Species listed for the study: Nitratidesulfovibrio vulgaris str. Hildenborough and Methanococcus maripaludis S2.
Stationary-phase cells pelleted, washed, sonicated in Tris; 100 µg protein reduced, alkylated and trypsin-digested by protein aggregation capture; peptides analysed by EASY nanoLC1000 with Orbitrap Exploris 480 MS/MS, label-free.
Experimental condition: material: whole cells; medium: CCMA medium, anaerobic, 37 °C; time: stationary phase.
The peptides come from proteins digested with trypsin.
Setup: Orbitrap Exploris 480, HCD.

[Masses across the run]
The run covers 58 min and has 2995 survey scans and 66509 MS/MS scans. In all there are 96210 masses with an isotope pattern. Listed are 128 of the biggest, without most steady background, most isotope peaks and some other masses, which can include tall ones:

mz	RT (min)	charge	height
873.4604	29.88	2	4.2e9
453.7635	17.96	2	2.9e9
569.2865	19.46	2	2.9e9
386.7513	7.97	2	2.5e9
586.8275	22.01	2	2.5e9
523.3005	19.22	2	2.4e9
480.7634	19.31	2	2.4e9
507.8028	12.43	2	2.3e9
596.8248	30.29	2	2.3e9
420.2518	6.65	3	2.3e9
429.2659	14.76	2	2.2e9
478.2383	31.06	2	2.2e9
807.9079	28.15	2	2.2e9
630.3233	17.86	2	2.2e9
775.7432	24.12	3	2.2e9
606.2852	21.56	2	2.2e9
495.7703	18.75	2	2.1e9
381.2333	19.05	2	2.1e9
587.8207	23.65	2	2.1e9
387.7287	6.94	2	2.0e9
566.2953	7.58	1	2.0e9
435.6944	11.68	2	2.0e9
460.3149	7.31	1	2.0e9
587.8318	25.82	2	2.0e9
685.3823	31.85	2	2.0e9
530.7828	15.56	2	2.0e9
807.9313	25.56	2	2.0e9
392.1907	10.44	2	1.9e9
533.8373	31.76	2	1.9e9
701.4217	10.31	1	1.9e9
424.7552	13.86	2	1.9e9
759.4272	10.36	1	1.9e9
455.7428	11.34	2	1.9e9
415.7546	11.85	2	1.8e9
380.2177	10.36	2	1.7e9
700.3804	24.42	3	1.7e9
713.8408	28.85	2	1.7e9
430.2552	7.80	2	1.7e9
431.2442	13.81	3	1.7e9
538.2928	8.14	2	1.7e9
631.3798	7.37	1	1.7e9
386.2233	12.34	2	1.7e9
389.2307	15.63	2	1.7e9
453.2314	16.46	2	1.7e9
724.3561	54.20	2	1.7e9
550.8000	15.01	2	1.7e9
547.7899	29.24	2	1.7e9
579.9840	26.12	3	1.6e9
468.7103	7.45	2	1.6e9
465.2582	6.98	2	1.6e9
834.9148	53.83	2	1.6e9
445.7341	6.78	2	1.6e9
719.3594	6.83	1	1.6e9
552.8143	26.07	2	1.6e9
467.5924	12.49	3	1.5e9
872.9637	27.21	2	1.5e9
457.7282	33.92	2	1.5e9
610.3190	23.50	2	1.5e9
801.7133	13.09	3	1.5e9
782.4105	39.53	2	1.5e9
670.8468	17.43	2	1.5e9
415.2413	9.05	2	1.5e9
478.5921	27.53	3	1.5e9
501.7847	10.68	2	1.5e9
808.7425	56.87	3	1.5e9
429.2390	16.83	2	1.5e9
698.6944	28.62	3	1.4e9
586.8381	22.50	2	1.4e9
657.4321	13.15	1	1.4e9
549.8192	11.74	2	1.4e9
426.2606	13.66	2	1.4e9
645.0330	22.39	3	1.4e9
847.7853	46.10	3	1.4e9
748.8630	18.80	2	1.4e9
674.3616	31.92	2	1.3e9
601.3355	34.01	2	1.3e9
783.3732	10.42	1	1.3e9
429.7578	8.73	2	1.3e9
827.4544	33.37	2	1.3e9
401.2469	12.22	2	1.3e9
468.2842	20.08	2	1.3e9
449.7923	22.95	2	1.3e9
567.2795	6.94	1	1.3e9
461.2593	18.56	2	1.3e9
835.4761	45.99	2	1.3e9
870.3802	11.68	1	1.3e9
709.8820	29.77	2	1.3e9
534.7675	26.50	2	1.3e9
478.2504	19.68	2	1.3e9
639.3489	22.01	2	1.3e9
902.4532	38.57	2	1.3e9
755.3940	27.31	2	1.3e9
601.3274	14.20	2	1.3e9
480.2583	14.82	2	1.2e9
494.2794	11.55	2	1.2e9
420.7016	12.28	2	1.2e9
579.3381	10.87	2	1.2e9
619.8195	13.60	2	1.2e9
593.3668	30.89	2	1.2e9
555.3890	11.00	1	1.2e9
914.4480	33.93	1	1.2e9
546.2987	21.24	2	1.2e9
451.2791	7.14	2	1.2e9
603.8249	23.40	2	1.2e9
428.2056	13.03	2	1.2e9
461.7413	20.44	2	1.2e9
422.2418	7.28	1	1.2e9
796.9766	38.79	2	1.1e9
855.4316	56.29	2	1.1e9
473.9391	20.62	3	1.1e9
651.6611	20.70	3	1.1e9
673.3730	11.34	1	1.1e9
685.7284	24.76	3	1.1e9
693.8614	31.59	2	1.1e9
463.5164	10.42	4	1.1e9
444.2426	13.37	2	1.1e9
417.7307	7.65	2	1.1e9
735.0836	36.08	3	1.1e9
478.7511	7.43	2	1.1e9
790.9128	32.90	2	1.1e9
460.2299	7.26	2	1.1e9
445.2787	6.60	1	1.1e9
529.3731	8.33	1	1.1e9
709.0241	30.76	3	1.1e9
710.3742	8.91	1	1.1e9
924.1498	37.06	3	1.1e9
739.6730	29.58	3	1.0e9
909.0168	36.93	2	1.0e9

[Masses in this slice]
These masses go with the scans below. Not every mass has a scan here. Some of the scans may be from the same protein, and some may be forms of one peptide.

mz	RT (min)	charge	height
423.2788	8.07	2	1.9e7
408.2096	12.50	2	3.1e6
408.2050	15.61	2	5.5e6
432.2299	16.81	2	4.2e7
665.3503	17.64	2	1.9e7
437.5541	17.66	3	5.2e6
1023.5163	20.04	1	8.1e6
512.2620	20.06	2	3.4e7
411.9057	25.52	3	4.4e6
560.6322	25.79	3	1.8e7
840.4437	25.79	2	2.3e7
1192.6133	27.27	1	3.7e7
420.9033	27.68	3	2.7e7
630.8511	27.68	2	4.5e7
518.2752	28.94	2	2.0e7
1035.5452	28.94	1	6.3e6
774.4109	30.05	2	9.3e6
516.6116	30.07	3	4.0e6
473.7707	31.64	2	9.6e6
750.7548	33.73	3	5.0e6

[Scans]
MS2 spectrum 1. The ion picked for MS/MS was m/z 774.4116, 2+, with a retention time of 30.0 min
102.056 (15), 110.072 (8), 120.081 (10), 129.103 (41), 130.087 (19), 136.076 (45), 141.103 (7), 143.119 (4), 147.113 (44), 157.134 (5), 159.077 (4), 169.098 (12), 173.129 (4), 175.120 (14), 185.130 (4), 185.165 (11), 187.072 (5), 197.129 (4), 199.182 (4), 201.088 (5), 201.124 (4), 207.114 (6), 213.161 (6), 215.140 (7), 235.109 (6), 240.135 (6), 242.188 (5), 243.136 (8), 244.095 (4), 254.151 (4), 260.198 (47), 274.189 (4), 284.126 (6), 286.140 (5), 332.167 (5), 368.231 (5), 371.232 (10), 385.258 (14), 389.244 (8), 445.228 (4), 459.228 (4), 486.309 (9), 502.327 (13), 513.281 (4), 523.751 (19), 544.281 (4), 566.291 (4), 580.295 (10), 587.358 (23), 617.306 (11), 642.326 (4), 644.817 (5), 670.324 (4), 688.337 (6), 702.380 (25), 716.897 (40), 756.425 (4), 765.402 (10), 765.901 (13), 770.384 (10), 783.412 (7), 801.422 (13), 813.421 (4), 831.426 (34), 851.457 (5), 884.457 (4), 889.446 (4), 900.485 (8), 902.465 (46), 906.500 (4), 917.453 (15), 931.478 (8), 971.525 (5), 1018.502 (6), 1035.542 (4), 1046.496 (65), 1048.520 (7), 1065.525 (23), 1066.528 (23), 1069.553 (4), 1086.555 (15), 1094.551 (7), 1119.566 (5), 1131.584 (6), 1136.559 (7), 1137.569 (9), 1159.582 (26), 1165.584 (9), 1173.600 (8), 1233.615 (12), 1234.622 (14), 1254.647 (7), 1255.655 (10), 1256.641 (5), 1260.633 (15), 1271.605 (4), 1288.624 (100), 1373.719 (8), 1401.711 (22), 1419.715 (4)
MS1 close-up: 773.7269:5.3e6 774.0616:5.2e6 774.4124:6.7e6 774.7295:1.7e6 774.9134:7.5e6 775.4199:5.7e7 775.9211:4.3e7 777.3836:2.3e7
Fragment annotation: imm E at 102.056; imm F at 120.081; y1-H2O at 129.103; y1-NH3 at 130.087; y1 at 147.113; a2 at 159.077; b2 at 187.072; int(EL-CO) at 215.140; y2-H2O at 242.188; int(EL) at 243.136; b3 at 244.095; y2 at 260.198; y3-H2O at 371.232; y3 at 389.244; b9 2+ at 459.228; y4 at 502.327; b5 at 513.281; b10 2+ at 523.751; b11 2+ at 580.295; b6 at 642.326; b12 2+ at 644.817; y13 2+ at 716.897; precursor-H2O 2+ at 765.402; precursor-NH3 2+ at 765.901; b8 at 770.384; y8 at 906.500; b9 at 917.453; a10 at 1018.502; y9 at 1035.542; b10 at 1046.496; a11 at 1131.584; b11 at 1159.582; a12 at 1260.633; b12-NH3 at 1271.605; b12 at 1288.624; a13 at 1373.719; b13 at 1401.711
Rank 1: DAGLREGAFELEIK 0.99
Probably mixed in: EKVMEALVADPAYAEDTTPLR, charge 3, m/z 773.73; its peaks: y1 at 175.120; y3 at 385.258; y4 at 486.309; y5 at 587.358; b6 at 688.337; y6 at 702.380; b7 at 801.422; y7 at 831.426; b8 at 900.485; y8 at 902.465; b9 at 971.525; y9 at 1065.525; b10 at 1086.555; y10 at 1136.559; y11 at 1233.615; b12 at 1254.647

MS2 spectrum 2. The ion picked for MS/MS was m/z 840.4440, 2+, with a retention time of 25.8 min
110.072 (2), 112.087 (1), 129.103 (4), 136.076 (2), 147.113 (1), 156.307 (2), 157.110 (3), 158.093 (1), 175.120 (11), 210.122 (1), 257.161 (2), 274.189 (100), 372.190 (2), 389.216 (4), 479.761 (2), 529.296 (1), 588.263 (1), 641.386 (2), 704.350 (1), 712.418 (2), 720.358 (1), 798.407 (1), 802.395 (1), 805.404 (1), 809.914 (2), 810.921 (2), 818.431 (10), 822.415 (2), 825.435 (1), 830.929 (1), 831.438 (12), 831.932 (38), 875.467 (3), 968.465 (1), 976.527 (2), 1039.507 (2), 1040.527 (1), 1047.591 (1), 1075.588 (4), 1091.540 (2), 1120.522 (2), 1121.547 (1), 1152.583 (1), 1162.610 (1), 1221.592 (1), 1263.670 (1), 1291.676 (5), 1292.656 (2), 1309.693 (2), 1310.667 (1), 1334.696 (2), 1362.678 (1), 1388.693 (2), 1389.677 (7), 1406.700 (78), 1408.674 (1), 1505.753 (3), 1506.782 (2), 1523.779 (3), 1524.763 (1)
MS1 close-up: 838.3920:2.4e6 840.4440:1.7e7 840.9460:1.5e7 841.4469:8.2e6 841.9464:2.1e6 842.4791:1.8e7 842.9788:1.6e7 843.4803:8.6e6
Fragment annotation: imm R-NH3 at 112.087; imm Y at 136.076; y1-H2O at 157.110; y1-NH3 at 158.093; y1 at 175.120; y2-NH3 at 257.161; y2 at 274.189; y3-NH3 at 372.190; y3 at 389.216; b10-H2O 2+ at 479.761; b11-H2O 2+ at 529.296; y5-NH3 at 588.263; b7 at 641.386; y6 at 704.350; b8 at 712.418; y7 at 805.404; precursor-H2O 2+ at 831.438; precursor-NH3 2+ at 831.932; b9 at 875.467; y8 at 968.465; b10 at 976.527; y9 at 1039.507; b11 at 1075.588; y10 at 1152.583; b12 at 1162.610; a13 at 1263.670; b13 at 1291.676; y12-H2O at 1292.656; y12 at 1310.667; b14-H2O at 1388.693; b14-NH3 at 1389.677; b14 at 1406.700; b15 at 1505.753; y15 at 1523.779
Rank 1: RGGVGTIAYTVSEDVR 0.99

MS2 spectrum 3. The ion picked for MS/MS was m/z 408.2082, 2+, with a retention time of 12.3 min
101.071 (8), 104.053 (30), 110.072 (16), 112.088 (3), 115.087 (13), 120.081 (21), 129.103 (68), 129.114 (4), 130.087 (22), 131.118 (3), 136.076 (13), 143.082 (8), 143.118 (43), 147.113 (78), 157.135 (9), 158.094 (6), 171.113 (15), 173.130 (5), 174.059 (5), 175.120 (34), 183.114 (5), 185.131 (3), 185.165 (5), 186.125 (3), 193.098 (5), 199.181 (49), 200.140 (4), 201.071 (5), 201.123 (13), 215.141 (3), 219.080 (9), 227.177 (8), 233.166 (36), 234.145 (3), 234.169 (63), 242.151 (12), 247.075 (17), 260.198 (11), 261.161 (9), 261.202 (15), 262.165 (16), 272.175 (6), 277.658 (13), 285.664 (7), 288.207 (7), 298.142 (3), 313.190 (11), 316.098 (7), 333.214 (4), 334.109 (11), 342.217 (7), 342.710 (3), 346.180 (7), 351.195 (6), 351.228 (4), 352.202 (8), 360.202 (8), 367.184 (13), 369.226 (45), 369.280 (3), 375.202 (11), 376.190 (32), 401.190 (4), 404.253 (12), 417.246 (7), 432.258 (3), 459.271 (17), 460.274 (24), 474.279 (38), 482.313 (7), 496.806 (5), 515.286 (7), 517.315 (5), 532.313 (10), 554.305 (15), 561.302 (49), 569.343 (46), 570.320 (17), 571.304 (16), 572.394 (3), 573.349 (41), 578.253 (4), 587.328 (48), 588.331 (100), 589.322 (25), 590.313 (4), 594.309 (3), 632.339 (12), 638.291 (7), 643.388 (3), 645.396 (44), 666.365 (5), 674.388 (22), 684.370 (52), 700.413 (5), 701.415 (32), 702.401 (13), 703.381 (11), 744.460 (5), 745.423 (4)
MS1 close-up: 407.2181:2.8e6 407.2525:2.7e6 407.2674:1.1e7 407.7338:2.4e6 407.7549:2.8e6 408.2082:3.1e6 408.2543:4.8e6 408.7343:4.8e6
Fragment annotation: imm M at 104.053; imm R-NH3 at 112.088; imm R at 129.114; y1-NH3 at 158.094; y1 at 175.120; a2 at 219.080; b2 at 247.075; y2 at 272.175; b3-H2O at 316.098; b3 at 334.109; y3-NH3 at 352.202; y3 at 369.226; y4 at 482.313; y5 at 569.343; y6-H2O at 666.365; y6 at 684.370
Rank 1: MDSLPPR 0.99
Probably mixed in: AALEASVR, charge 2, m/z 408.73; its peaks: b2 at 143.082; y4 at 432.258; y5 at 561.302; y6 at 674.388; y7 at 745.423

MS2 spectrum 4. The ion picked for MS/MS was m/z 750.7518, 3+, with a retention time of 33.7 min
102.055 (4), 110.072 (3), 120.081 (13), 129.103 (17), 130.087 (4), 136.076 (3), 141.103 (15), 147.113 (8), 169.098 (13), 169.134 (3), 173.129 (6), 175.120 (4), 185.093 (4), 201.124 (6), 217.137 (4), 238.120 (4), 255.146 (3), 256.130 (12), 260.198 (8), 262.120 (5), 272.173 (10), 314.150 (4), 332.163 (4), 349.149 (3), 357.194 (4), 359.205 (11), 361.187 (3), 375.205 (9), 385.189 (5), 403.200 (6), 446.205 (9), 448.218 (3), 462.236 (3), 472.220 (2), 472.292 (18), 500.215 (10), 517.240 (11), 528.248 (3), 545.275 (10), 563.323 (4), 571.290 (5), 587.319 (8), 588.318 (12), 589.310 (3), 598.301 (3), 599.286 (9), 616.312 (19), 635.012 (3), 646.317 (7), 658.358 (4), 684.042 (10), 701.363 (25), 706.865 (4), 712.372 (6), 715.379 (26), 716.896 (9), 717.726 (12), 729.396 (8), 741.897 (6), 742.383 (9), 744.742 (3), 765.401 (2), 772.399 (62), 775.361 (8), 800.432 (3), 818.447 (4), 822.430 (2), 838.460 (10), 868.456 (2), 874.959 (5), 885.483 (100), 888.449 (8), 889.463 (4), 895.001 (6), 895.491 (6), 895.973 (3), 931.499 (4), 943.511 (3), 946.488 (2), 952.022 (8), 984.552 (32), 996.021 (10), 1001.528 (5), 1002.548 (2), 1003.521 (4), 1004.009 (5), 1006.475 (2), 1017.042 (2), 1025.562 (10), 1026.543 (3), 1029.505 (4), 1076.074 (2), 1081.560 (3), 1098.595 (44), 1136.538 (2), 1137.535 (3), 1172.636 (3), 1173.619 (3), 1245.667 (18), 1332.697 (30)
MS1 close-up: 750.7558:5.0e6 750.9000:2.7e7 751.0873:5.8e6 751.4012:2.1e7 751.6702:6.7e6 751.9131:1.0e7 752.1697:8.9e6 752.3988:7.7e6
Compared with scan 1, the neutral mass is about 702.42 Da heavier. The peaks in common include scan 1's y1, y2 and y13 2+. Moved by the same mass, divided by the ion's charge: that scan's b10 2+ to 874.959 (b16 2+ here), b11 2+ to 931.499 (b17 2+ here), b12 2+ to 996.021 (b18 2+ here).
Fragment annotation: imm E at 102.055; imm F at 120.081; y1-H2O at 129.103; y1-NH3 at 130.087; y1 at 147.113; a2 at 173.129; b2 at 201.124; y2 at 260.198; b4 at 462.236; y10-H2O 2+ at 587.319; y18 3+ at 684.042; y13 2+ at 716.896; y19 3+ at 717.726; precursor-H2O 3+ at 744.742; y14-H2O 2+ at 765.401; b7-H2O at 800.432; b7 at 818.447; y15 2+ at 838.460; b16 2+ at 874.959; y16 2+ at 895.001; b17 2+ at 931.499; y17-NH3 2+ at 943.511; y17 2+ at 952.022; b18 2+ at 996.021; y18-NH3 2+ at 1017.042; y18 2+ at 1025.562; y19 2+ at 1076.074
Rank 1: VTFNLKDAGLREGAFELEIK 0.99
Probably mixed in: APSFNVLANDLSPR, charge 2, m/z 750.90; its peaks: b2 at 169.098; y1 at 175.120; b3 at 256.130; y2 at 272.173; y3 at 359.205; b4 at 403.200; y4 at 472.292; b5 at 517.240; b6 at 616.312; y6 at 701.363; b7 at 729.396; y7 at 772.399; y8 at 885.483; y9 at 984.552; b10 at 1029.505; y10 at 1098.595; y11 at 1245.667; y12 at 1332.697

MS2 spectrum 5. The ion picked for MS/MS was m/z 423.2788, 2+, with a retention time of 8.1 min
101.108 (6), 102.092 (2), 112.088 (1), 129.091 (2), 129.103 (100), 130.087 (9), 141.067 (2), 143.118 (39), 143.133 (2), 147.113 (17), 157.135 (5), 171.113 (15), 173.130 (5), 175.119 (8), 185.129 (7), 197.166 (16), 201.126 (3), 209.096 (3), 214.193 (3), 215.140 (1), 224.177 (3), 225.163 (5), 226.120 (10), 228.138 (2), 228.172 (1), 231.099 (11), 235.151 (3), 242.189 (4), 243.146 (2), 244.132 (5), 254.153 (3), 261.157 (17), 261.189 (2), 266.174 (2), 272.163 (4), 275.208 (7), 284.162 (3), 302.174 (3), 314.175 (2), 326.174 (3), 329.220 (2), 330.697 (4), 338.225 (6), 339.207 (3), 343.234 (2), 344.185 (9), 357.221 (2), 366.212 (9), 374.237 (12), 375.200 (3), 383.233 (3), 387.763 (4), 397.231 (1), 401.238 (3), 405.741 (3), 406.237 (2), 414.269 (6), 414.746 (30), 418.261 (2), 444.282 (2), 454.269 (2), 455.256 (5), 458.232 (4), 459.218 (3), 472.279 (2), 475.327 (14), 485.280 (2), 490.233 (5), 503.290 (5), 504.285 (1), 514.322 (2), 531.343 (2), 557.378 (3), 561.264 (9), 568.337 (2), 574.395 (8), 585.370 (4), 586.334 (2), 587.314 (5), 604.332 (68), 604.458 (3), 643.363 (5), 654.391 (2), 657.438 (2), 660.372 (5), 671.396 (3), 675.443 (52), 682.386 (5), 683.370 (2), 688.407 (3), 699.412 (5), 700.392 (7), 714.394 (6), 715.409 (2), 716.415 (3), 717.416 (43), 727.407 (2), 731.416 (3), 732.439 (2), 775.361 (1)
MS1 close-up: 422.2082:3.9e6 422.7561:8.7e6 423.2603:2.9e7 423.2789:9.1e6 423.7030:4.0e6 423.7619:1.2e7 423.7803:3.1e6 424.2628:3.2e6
Fragment annotation: imm K at 101.108; y1-H2O at 129.103; y1-NH3 at 130.087; a2 at 143.118; y1 at 147.113; b2 at 171.113; b3-H2O at 254.153; b3 at 272.163; y2 at 275.208; int(TVT-H2O) at 284.162; int(TVT) at 302.174; y6-H2O 2+ at 329.220; y6 2+ at 338.225; y7 2+ at 387.763; precursor-H2O 2+ at 414.269; a5 at 444.282; b5-H2O at 454.269; b5 at 472.279; y4 at 475.327; y5 at 574.395; y6-H2O at 657.438; y6 at 675.443
Rank 1: AVTVTVKK 0.99

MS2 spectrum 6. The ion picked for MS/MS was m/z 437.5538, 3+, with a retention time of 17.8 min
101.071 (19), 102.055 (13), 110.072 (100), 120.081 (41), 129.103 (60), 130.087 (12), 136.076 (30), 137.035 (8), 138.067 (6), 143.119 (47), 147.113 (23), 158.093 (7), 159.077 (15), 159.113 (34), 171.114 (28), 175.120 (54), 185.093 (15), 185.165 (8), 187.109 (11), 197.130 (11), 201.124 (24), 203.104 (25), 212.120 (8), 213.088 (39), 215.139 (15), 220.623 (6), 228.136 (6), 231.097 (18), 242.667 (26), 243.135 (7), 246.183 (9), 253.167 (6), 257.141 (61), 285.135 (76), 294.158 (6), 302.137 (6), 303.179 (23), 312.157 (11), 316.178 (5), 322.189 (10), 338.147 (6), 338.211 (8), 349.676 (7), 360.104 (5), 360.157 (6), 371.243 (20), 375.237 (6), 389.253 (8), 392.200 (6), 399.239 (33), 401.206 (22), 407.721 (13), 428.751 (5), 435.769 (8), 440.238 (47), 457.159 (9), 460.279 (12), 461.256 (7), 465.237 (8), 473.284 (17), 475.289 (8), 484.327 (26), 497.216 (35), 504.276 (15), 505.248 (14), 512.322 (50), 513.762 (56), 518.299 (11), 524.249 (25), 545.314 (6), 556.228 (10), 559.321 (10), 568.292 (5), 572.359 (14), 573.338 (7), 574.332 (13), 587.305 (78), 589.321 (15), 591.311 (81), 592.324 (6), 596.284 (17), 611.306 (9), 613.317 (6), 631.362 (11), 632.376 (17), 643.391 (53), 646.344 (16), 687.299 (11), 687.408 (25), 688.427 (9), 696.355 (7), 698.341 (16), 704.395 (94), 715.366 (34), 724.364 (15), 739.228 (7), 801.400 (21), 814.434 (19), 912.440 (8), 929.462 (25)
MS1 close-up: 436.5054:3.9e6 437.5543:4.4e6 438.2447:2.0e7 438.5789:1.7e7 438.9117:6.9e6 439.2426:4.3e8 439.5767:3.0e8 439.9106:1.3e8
Fragment annotation: imm Q at 101.071; imm H at 110.072; imm F at 120.081; y1-NH3 at 158.093; y1 at 175.120; y3 2+ at 220.623; a2 at 257.141; b2 at 285.135; y4 2+ at 294.158; y2 at 303.179; int(PDV) at 312.157; y5-NH3 2+ at 349.676; int(FPD) at 360.157; y6 2+ at 407.721; y3 at 440.238; y7 2+ at 465.237; b4 at 497.216; y8-NH3 2+ at 505.248; y8 2+ at 513.762; a5 at 568.292; y4 at 587.305; b5 at 596.284; y5-NH3 at 698.341; y5 at 715.366; y6 at 814.434; y7-NH3 at 912.440; y7 at 929.462
Rank 1: HFPDVQFHQR 0.99
Probably mixed in: LREIPDEDVVK, charge 3, m/z 438.24; its peaks: y1 at 147.113; y2 at 246.183; b3 at 399.239; y4 at 460.279; b4 at 512.322; y5 at 589.321; y7 at 801.400

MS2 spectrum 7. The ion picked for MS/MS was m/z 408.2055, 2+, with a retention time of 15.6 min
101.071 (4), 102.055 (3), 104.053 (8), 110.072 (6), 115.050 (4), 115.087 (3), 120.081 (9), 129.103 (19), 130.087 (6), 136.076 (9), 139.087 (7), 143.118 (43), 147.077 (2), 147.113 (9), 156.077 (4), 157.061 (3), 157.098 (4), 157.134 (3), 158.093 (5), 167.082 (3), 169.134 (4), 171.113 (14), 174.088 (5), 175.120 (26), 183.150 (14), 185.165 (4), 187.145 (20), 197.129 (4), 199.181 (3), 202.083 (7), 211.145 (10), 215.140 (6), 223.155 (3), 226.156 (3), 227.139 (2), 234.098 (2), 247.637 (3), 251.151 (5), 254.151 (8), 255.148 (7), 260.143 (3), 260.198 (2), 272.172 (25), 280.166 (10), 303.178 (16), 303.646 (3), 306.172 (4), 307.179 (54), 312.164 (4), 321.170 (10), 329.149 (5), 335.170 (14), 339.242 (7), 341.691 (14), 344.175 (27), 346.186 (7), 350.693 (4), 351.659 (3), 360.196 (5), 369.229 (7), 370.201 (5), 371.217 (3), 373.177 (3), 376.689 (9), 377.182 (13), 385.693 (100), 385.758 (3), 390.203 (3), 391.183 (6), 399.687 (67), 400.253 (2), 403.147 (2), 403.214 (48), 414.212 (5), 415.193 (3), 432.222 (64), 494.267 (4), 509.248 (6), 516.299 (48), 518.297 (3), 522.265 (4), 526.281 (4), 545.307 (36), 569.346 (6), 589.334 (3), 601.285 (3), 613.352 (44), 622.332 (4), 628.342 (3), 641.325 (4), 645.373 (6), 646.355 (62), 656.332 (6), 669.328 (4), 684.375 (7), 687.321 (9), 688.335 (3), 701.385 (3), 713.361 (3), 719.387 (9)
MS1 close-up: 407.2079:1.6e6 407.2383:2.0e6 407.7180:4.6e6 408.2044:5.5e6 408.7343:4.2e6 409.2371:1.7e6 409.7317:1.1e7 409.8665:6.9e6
Same precursor as scan 3, but 3 min later. Recurring here: that scan's y1, y2, y3, y5 and y6.
Fragment annotation: imm M at 104.053; y1-NH3 at 158.093; y1 at 175.120; y2-NH3 at 255.148; y2 at 272.172; y3 at 369.229; y5 at 569.346; y6 at 684.375
Rank 1: MDSLPPR 0.90
Probably mixed in: GGSPLMPR, charge 2, m/z 407.72; its peaks: b2 at 115.050; b3 at 202.083; y3 at 403.214; y4 at 516.299; y5 at 613.352

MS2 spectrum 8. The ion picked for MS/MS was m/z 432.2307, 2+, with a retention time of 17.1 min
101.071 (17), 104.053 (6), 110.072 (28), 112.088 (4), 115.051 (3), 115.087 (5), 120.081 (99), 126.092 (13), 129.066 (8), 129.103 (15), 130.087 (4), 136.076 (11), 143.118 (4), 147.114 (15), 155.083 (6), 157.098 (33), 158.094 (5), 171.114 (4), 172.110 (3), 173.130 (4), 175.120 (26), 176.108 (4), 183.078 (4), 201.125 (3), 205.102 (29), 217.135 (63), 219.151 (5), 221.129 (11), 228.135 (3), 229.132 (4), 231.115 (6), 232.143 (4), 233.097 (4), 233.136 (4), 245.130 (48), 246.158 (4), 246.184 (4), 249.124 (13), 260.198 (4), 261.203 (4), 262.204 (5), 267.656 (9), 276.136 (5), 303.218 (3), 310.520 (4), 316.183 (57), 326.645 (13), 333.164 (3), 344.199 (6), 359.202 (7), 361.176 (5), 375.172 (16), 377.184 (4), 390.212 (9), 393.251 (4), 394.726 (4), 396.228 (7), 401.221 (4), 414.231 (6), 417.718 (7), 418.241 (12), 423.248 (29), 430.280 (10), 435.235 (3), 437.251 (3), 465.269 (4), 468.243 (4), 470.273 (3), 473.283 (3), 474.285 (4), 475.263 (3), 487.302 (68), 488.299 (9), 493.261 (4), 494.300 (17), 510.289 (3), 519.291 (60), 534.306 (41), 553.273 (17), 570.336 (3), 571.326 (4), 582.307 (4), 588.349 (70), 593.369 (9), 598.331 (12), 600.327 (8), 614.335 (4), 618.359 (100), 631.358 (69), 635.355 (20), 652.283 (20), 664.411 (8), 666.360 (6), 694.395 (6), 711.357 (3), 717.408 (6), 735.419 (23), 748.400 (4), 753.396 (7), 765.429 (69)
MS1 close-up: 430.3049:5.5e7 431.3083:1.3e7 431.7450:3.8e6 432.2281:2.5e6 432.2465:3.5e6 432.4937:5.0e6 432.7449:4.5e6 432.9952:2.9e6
Fragment annotation: imm M at 104.053; imm R-NH3 at 112.088; imm Y at 136.076; y1-NH3 at 158.094; y1 at 175.120; a2 at 205.102; b2 at 233.097; y4 2+ at 267.656; y5 2+ at 316.183; y3 at 437.251; y4 at 534.306; y5-NH3 at 614.335; y5 at 631.358
Rank 1: TMPPYVR 0.45
Probably mixed in: KMLHIITHSLYTNR, charge 4, m/z 432.49; its peaks: y3 at 390.212; b4 at 510.289; y4 at 553.273; y5 at 666.360; y6 at 753.396

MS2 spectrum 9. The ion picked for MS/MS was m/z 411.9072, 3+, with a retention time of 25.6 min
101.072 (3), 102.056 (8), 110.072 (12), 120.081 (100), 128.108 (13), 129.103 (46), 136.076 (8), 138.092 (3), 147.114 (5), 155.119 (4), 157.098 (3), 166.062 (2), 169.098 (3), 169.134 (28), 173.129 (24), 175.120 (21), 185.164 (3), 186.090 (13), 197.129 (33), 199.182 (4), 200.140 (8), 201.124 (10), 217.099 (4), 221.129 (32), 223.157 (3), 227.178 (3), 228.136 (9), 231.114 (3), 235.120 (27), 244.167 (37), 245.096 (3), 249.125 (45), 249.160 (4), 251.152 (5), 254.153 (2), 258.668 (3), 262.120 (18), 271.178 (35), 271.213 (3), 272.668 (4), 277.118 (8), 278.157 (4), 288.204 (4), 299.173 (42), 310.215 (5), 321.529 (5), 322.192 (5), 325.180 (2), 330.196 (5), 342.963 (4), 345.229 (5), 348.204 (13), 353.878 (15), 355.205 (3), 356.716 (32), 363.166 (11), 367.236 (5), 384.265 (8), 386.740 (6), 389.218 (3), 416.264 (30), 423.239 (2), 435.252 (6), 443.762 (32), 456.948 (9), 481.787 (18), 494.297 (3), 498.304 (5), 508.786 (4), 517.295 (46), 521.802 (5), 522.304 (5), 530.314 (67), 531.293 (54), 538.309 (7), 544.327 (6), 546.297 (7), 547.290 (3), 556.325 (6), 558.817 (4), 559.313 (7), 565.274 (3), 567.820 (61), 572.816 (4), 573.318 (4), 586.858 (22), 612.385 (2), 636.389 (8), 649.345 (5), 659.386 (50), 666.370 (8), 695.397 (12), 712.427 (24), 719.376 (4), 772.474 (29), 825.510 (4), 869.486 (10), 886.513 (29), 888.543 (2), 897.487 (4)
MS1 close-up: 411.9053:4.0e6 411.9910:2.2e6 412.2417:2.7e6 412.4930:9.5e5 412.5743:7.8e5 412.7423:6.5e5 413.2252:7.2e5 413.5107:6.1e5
Compared with scan 4, the neutral mass is about 1016.53 Da lighter. Shared peaks include that scan's b2. Shifted by that mass, divided by the ion's charge: that scan's y15 2+ to 330.196 (y6 2+ here), y16 2+ to 386.740 (y7 2+ here), y17 2+ to 443.762 (y8 2+ here), y18 2+ to 517.295 (y9 2+ here), y19 2+ to 567.820 (y10 2+ here).
Fragment annotation: imm F at 120.081; a2 at 173.129; y1 at 175.120; int(NL-CO) at 200.140; b2 at 201.124; int(TF-CO) at 221.129; int(NL) at 228.136; int(TF-H2O) at 231.114; int(TF) at 249.125; int(FN) at 262.120; y2-NH3 at 271.178; y2 at 288.204; y6 2+ at 330.196; y3 at 345.229; int(TFN) at 363.166; y7 2+ at 386.740; y4 at 416.264; y8-NH3 2+ at 435.252; y8 2+ at 443.762; y9-NH3 2+ at 508.786; y9 2+ at 517.295; y5 at 531.293; y10-H2O 2+ at 558.817; y10 2+ at 567.820; y6 at 659.386; y7 at 772.474; y8-NH3 at 869.486; y8 at 886.513
Rank 1: VTFNLKDAGLR 0.99

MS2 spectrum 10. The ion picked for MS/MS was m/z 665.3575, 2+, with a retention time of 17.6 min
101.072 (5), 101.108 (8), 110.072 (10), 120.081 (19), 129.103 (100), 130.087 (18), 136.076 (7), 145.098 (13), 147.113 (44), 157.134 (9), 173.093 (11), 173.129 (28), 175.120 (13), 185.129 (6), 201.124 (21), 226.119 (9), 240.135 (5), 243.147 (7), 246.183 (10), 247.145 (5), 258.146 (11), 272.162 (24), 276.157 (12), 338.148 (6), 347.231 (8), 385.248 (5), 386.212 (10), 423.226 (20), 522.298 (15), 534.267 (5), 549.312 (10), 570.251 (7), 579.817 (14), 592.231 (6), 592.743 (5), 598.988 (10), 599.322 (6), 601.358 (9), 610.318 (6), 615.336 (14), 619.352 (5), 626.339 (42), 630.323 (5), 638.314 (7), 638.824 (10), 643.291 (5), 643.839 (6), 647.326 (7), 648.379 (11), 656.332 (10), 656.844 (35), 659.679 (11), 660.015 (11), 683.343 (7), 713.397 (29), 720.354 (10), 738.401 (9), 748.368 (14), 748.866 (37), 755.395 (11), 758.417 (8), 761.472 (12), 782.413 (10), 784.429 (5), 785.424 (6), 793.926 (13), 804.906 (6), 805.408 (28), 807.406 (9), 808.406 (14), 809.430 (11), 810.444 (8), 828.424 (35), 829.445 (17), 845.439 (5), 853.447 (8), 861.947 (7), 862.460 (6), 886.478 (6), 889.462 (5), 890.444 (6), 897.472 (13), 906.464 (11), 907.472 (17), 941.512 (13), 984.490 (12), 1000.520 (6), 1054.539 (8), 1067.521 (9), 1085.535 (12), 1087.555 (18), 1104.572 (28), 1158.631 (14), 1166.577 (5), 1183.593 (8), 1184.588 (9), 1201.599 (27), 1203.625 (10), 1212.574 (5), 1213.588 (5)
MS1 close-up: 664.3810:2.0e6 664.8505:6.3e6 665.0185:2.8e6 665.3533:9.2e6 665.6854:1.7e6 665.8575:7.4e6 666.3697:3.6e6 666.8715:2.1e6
Fragment annotation: a1 at 101.108; imm F at 120.081; y1-H2O at 129.103; y1-NH3 at 130.087; imm Y at 136.076; y1 at 147.113; b2-NH3 at 226.119; b2 at 243.147; y2-H2O at 258.146; y2 at 276.157; y3 at 423.226; y4 at 522.298; precursor-NH3 2+ at 656.332; y6 at 784.429; b7 at 807.406; b7 M+1 at 808.406; b8 at 906.464; b8 M+1 at 907.472
Rank 1: KNSNTYVVFEK with an M+1 precursor 0.65 / KNSN[+0.9840]TYVVFEK 0.35

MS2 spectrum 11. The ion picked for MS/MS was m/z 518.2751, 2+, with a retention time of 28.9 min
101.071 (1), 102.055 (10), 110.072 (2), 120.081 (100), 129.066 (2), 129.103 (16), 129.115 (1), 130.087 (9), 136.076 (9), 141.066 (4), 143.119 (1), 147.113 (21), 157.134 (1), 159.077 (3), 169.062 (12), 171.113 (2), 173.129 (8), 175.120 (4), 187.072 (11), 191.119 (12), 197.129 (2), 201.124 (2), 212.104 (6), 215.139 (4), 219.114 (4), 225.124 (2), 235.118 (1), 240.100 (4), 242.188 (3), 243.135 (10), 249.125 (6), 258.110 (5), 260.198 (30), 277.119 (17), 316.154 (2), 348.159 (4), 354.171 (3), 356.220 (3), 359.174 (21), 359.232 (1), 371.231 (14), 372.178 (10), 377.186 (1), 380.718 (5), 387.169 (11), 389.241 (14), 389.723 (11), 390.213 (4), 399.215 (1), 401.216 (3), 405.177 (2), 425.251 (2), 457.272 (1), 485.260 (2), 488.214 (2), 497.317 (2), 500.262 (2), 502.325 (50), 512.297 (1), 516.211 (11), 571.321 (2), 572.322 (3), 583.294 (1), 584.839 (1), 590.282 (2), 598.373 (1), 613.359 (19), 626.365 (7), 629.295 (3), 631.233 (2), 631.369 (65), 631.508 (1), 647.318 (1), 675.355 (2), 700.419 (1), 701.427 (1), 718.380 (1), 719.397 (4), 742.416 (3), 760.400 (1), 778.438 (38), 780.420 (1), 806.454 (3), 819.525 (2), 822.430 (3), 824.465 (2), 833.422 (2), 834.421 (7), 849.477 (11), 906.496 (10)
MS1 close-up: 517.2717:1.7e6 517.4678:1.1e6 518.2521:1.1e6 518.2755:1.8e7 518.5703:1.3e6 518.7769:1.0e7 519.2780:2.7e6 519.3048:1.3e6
Compared with scan 1, this peptide measures about 512.27 Da lighter. Shared peaks include scan 1's y1, y2, y3, y4 and y8. Moved by the same mass: that scan's b8 to 258.110 (b3 here), b9 to 405.177 (b4 here).
Fragment annotation: int(GA-CO) at 101.071; a1 at 102.055; imm F at 120.081; int(GA) at 129.066; y1-H2O at 129.103; y1-NH3 at 130.087; y1 at 147.113; a2 at 159.077; b2-H2O at 169.062; b2 at 187.072; int(AF-CO) at 191.119; int(EL-CO) at 215.139; int(AF) at 219.114; int(EL-H2O) at 225.124; b3-H2O at 240.100; y2-H2O at 242.188; int(EL) at 243.135; int(FE-CO) at 249.125; b3 at 258.110; y2 at 260.198; int(FE) at 277.119; int(AFE) at 348.159; int(LEI) at 356.220; y3-H2O at 371.231; int(ELE) at 372.178; a4 at 377.186; y6-H2O 2+ at 380.718; b4-H2O at 387.169; y3 at 389.241; y6 2+ at 389.723; b4 at 405.177; int(ELEI) at 485.260; y4 at 502.325; b5-H2O at 516.211; y5-H2O at 613.359; b6-H2O at 629.295; y5 at 631.369; y6 at 778.438; y7 at 849.477; y8 at 906.496
Rank 1: EGAFELEIK 0.99

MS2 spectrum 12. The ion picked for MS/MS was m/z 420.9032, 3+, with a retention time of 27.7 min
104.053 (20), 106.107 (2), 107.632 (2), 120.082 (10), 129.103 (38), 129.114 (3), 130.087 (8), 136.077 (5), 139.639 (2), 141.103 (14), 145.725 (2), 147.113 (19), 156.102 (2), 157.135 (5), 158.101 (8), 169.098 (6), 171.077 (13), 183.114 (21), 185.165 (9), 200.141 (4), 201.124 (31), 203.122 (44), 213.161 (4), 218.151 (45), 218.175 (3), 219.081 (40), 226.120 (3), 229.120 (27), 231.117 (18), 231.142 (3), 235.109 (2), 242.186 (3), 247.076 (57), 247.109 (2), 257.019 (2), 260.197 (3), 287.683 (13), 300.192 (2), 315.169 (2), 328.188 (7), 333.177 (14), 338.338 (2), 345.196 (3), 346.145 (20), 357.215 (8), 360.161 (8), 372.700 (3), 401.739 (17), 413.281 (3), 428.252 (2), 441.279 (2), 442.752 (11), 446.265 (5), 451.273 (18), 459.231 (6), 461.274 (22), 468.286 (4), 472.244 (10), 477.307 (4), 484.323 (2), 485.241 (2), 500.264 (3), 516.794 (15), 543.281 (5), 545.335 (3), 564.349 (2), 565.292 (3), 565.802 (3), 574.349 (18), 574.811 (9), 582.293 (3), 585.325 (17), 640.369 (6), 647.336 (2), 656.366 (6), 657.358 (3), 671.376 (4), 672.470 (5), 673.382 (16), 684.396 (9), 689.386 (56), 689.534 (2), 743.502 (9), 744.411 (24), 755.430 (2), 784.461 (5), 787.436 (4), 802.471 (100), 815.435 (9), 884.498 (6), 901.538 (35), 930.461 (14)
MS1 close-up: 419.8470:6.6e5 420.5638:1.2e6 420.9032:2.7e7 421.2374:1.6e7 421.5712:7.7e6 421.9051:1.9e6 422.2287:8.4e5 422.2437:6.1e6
Fragment annotation: imm M at 104.053; y1-H2O at 129.103; y1-NH3 at 130.087; y1 at 147.113; int(VL-CO) at 185.165; y2-H2O at 200.141; a2 at 201.124; int(MV-CO) at 203.122; int(VL) at 213.161; y2 at 218.151; int(DM-CO) at 219.081; b2 at 229.120; int(MV) at 231.117; y4 2+ at 231.142; int(LK) at 242.186; int(DM) at 247.076; y5 2+ at 287.683; y3-H2O at 315.169; int(VLD) at 328.188; y3 at 333.177; y6 2+ at 345.196; int(DMV) at 346.145; int(DLK) at 357.215; b3 at 360.161; y7 2+ at 401.739; int(LKDA) at 428.252; y8 2+ at 451.273; b4 at 459.231; y4 at 461.274; int(DLKD) at 472.244; y9 2+ at 516.794; y6-H2O at 671.376; y6 at 689.386; y7-H2O at 784.461; y7 at 802.471; y8 at 901.538
Rank 1: LDMVLDLKDAK 0.99

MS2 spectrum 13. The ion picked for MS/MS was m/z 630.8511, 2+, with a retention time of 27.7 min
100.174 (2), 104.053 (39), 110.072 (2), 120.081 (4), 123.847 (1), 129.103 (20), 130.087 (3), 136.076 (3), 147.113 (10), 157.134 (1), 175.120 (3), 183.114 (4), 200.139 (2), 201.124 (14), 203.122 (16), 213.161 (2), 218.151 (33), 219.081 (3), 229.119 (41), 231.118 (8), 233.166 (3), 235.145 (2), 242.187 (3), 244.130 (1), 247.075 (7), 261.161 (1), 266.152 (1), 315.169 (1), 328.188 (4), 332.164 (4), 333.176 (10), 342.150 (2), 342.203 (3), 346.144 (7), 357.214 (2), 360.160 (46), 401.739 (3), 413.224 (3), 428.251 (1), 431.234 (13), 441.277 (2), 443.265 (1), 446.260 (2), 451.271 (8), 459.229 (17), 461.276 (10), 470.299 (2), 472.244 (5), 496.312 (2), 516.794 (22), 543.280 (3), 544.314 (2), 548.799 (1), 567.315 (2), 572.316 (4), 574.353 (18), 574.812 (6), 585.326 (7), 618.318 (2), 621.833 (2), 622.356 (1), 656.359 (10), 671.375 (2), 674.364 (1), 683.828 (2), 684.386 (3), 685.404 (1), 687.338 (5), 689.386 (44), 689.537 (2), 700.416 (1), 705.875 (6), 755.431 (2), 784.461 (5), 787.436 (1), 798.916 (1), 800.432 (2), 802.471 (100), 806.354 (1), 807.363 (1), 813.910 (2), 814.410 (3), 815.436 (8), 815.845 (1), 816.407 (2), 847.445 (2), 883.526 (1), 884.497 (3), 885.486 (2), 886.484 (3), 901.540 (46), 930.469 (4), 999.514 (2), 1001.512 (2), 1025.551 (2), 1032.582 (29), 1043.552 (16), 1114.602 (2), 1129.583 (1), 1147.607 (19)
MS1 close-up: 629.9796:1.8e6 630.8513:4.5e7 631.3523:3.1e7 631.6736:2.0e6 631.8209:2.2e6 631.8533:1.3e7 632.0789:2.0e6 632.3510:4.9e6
The same neutral mass as scan 12, at another charge and at about the same time. The peaks in common include scan 12's y3, y4, y6, y7, y7 2+, y8, y8 2+ and y9 2+.
Fragment annotation: imm M at 104.053; y1-H2O at 129.103; y1-NH3 at 130.087; y1 at 147.113; y2-H2O at 200.139; a2 at 201.124; int(MV-CO) at 203.122; int(VL) at 213.161; y2 at 218.151; int(DM-CO) at 219.081; b2 at 229.119; int(MV) at 231.118; int(LK) at 242.187; int(KD) at 244.130; int(DM) at 247.075; y3-H2O at 315.169; int(VLD) at 328.188; a3 at 332.164; y3 at 333.176; b3-H2O at 342.150; int(LDL) at 342.203; int(DMV) at 346.144; int(DLK) at 357.214; b3 at 360.160; y7 2+ at 401.739; int(LKDA) at 428.251; a4 at 431.234; y4-H2O at 443.265; y8 2+ at 451.271; b4 at 459.229; y4 at 461.276; int(LDLK) at 470.299; int(DLKD) at 472.244; y9 2+ at 516.794; b5 at 572.316; y5 at 574.353; y6-H2O at 671.375; b6 at 687.338; y6 at 689.386; y7-H2O at 784.461; b7 at 800.432; y7 at 802.471; y8-H2O at 883.526; y8 at 901.540; y9 at 1032.582; b9 at 1043.552; y10 at 1147.607
Rank 1: LDMVLDLKDAK 0.99

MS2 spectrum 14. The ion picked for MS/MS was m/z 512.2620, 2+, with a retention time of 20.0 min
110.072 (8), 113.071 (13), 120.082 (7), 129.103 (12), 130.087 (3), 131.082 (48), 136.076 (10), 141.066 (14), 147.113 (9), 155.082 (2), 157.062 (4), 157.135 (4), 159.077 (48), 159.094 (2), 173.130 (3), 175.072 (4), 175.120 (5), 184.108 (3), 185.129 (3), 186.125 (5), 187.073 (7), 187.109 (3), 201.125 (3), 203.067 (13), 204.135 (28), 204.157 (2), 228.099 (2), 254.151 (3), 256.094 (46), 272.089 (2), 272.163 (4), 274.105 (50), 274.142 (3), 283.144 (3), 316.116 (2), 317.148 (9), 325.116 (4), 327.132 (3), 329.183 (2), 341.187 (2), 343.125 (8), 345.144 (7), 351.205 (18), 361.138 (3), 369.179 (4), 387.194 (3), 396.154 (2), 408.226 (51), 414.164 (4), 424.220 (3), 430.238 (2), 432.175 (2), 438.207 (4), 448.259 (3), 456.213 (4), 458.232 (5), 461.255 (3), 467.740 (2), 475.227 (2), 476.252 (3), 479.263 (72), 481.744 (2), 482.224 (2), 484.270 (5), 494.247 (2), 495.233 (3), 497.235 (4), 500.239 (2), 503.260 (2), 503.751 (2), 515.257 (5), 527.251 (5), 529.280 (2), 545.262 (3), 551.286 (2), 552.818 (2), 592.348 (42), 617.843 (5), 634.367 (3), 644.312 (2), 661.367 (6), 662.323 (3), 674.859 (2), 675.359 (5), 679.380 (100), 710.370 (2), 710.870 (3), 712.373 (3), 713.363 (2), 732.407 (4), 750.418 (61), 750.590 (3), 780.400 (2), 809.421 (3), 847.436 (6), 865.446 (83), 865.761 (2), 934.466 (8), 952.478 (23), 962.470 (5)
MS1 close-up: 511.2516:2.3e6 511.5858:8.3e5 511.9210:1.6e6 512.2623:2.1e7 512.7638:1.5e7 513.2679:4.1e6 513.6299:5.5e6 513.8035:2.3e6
Fragment annotation: imm F at 120.082; y1-H2O at 129.103; y1-NH3 at 130.087; a2 at 131.082; b2-H2O at 141.066; y1 at 147.113; int(LA-CO) at 157.135; b2 at 159.077; int(SL-CO) at 173.130; int(SD-CO) at 175.072; int(LA) at 185.129; y2-H2O at 186.125; int(DA) at 187.073; y2-NH3 at 187.109; int(SL) at 201.125; int(SD) at 203.067; y2 at 204.135; int(ASL-H2O) at 254.151; b3-H2O at 256.094; int(ASL) at 272.163; b3 at 274.105; a4 at 317.148; b4-H2O at 327.132; int(SLAG) at 329.183; b4 at 345.144; y3 at 351.205; int(SDAS) at 361.138; y4 at 408.226; b5-H2O at 414.164; y9-H2O 2+ at 424.220; b5 at 432.175; y10-H2O 2+ at 467.740; y5 at 479.263; precursor-H2O 2+ at 503.260; precursor-NH3 2+ at 503.751; b6-H2O at 527.251; b6 at 545.262; y6 at 592.348; y7-H2O at 661.367; y7 at 679.380; y8-H2O at 732.407; y8 at 750.418; y9-H2O at 847.436; y9 at 865.446; y10-H2O at 934.466; y10 at 952.478
Rank 1: ASDASLAGFGK 0.99

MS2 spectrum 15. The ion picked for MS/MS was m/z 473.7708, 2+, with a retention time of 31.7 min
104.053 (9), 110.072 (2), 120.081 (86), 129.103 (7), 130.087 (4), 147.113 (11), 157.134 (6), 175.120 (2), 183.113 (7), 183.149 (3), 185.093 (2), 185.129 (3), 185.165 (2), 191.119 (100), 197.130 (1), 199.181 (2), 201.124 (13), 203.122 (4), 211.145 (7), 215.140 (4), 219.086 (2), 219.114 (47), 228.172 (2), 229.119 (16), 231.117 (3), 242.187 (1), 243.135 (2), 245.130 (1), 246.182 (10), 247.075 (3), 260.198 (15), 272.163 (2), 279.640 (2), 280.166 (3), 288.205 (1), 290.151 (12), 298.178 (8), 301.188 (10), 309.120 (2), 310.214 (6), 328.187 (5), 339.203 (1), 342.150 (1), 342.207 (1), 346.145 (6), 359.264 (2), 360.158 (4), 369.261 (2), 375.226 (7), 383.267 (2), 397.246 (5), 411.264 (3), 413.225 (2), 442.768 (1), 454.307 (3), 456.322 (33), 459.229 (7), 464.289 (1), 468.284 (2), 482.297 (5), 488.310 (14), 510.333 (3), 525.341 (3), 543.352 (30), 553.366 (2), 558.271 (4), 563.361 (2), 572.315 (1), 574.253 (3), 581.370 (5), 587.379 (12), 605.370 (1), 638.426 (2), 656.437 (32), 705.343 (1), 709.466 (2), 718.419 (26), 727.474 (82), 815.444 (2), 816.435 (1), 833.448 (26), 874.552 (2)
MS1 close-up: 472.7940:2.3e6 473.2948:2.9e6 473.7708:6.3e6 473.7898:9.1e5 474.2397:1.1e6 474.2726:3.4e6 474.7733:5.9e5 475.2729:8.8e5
Compared with scan 13, this peptide measures about 314.16 Da lighter. The peaks in common include that scan's b2, b3, b4, b5 and y1. Shifted by that mass: that scan's y5 to 260.198 (y2 here), y6 to 375.226 (y3 here), y7 to 488.310 (y4 here), y8 to 587.379 (y5 here), y9 to 718.419 (y6 here).
Fragment annotation: imm M at 104.053; y1-H2O at 129.103; y1-NH3 at 130.087; y1 at 147.113; a2 at 201.124; b2 at 229.119; y2-H2O at 242.187; y2 at 260.198; int(VLD) at 328.187; b3-H2O at 342.150; int(LDL) at 342.207; int(DMV) at 346.145; b3 at 360.158; y3 at 375.226; b4 at 459.229; y4 at 488.310; b5 at 572.315; y5 at 587.379; y6 at 718.419; y7-H2O at 815.444; y7 at 833.448
Rank 1: LDMVLDLK 0.99

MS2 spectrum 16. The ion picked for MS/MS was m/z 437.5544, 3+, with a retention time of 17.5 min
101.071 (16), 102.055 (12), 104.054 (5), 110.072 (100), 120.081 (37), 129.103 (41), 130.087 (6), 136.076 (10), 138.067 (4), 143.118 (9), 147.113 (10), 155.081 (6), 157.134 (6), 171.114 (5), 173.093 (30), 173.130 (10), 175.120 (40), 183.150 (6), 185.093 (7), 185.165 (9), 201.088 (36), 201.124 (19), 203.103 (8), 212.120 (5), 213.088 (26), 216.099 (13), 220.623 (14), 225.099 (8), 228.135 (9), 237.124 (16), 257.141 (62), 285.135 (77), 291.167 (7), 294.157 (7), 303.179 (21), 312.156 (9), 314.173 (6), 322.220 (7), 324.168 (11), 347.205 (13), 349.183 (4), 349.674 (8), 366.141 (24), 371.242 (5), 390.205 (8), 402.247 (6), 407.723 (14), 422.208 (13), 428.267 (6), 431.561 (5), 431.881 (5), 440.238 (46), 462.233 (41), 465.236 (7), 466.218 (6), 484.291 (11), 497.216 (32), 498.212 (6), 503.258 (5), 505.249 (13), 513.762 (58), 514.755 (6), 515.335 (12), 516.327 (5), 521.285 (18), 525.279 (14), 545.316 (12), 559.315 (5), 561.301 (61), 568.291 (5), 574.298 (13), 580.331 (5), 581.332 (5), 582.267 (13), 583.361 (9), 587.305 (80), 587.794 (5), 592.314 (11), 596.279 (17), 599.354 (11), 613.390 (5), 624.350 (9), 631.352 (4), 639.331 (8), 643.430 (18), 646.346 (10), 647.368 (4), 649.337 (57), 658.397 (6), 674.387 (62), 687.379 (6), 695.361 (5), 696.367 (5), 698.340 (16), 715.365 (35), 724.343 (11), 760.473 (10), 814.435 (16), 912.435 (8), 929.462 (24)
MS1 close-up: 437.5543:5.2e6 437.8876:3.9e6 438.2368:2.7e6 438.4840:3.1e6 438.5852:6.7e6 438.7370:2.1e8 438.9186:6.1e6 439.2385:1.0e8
The same precursor as scan 6 and at about the same time. Shared peaks include that scan's y4, y4 2+, y5, y6, y6 2+, y7, y7 2+ and y8 2+.
Fragment annotation: imm Q at 101.071; imm H at 110.072; imm F at 120.081; y1 at 175.120; int(PD-CO) at 185.093; int(PD) at 213.088; y3 2+ at 220.623; int(VQ) at 228.135; a2 at 257.141; b2 at 285.135; y4 2+ at 294.157; y2 at 303.179; int(PDV) at 312.156; y5-NH3 2+ at 349.674; y6 2+ at 407.723; precursor-NH3 3+ at 431.881; y3 at 440.238; y7 2+ at 465.236; b4 at 497.216; y8-NH3 2+ at 505.249; y8 2+ at 513.762; a5 at 568.291; y4 at 587.305; b5 at 596.279; y5-NH3 at 698.340; y5 at 715.365; b6 at 724.343; y6 at 814.435; y7-NH3 at 912.435; y7 at 929.462
Rank 1: HFPDVQFHQR 0.99

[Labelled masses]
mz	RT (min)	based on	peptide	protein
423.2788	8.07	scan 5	AVTVTVKK	Peptidase, M23/M37 family (Q72AY9)
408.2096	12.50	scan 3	MDSLPPR	Peptidase, M23/M37 family (Q72AY9)
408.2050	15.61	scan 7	MDSLPPR	Peptidase, M23/M37 family (Q72AY9)
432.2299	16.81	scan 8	TMPPYVR (only a guess)	Peptidase, M23/M37 family (Q72AY9), if the peptide is right
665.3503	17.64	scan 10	KNSNTYVVFEK with an M+1 precursor (uncertain)	Peptidase, M23/M37 family (Q72AY9)
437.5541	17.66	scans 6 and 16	HFPDVQFHQR	Peptidase, M23/M37 family (Q72AY9)
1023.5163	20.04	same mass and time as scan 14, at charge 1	ASDASLAGFGK	Peptidase, M23/M37 family (Q72AY9)
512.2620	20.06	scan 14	ASDASLAGFGK	Peptidase, M23/M37 family (Q72AY9)
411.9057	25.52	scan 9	VTFNLKDAGLR	Peptidase, M23/M37 family (Q72AY9)
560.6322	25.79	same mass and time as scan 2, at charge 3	RGGVGTIAYTVSEDVR	Peptidase, M23/M37 family (Q72AY9)
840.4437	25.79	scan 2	RGGVGTIAYTVSEDVR	Peptidase, M23/M37 family (Q72AY9)
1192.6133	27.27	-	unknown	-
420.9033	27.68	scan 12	LDMVLDLKDAK	Peptidase, M23/M37 family (Q72AY9)
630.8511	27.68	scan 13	LDMVLDLKDAK	Peptidase, M23/M37 family (Q72AY9)
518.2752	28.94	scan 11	EGAFELEIK	Peptidase, M23/M37 family (Q72AY9)
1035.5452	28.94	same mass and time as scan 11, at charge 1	EGAFELEIK	Peptidase, M23/M37 family (Q72AY9)
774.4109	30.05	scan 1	DAGLREGAFELEIK	Peptidase, M23/M37 family (Q72AY9)
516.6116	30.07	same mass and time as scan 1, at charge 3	DAGLREGAFELEIK	Peptidase, M23/M37 family (Q72AY9)
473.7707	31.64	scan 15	LDMVLDLK	Peptidase, M23/M37 family (Q72AY9)
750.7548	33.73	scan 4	VTFNLKDAGLREGAFELEIK	Peptidase, M23/M37 family (Q72AY9)

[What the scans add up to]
- Scans 1, 2, 3, 4, 5, 6, 7, 9, 10, 11, 12, 13, 14, 15 and 16: 12 peptides of Peptidase, M23/M37 family (DVU_1851, Q72AY9, Nitratidesulfovibrio vulgaris). These scans cover residues 49-59, 64-122, 134-140 and 152-167 of its 440 residues. Scan 8 may belong here too.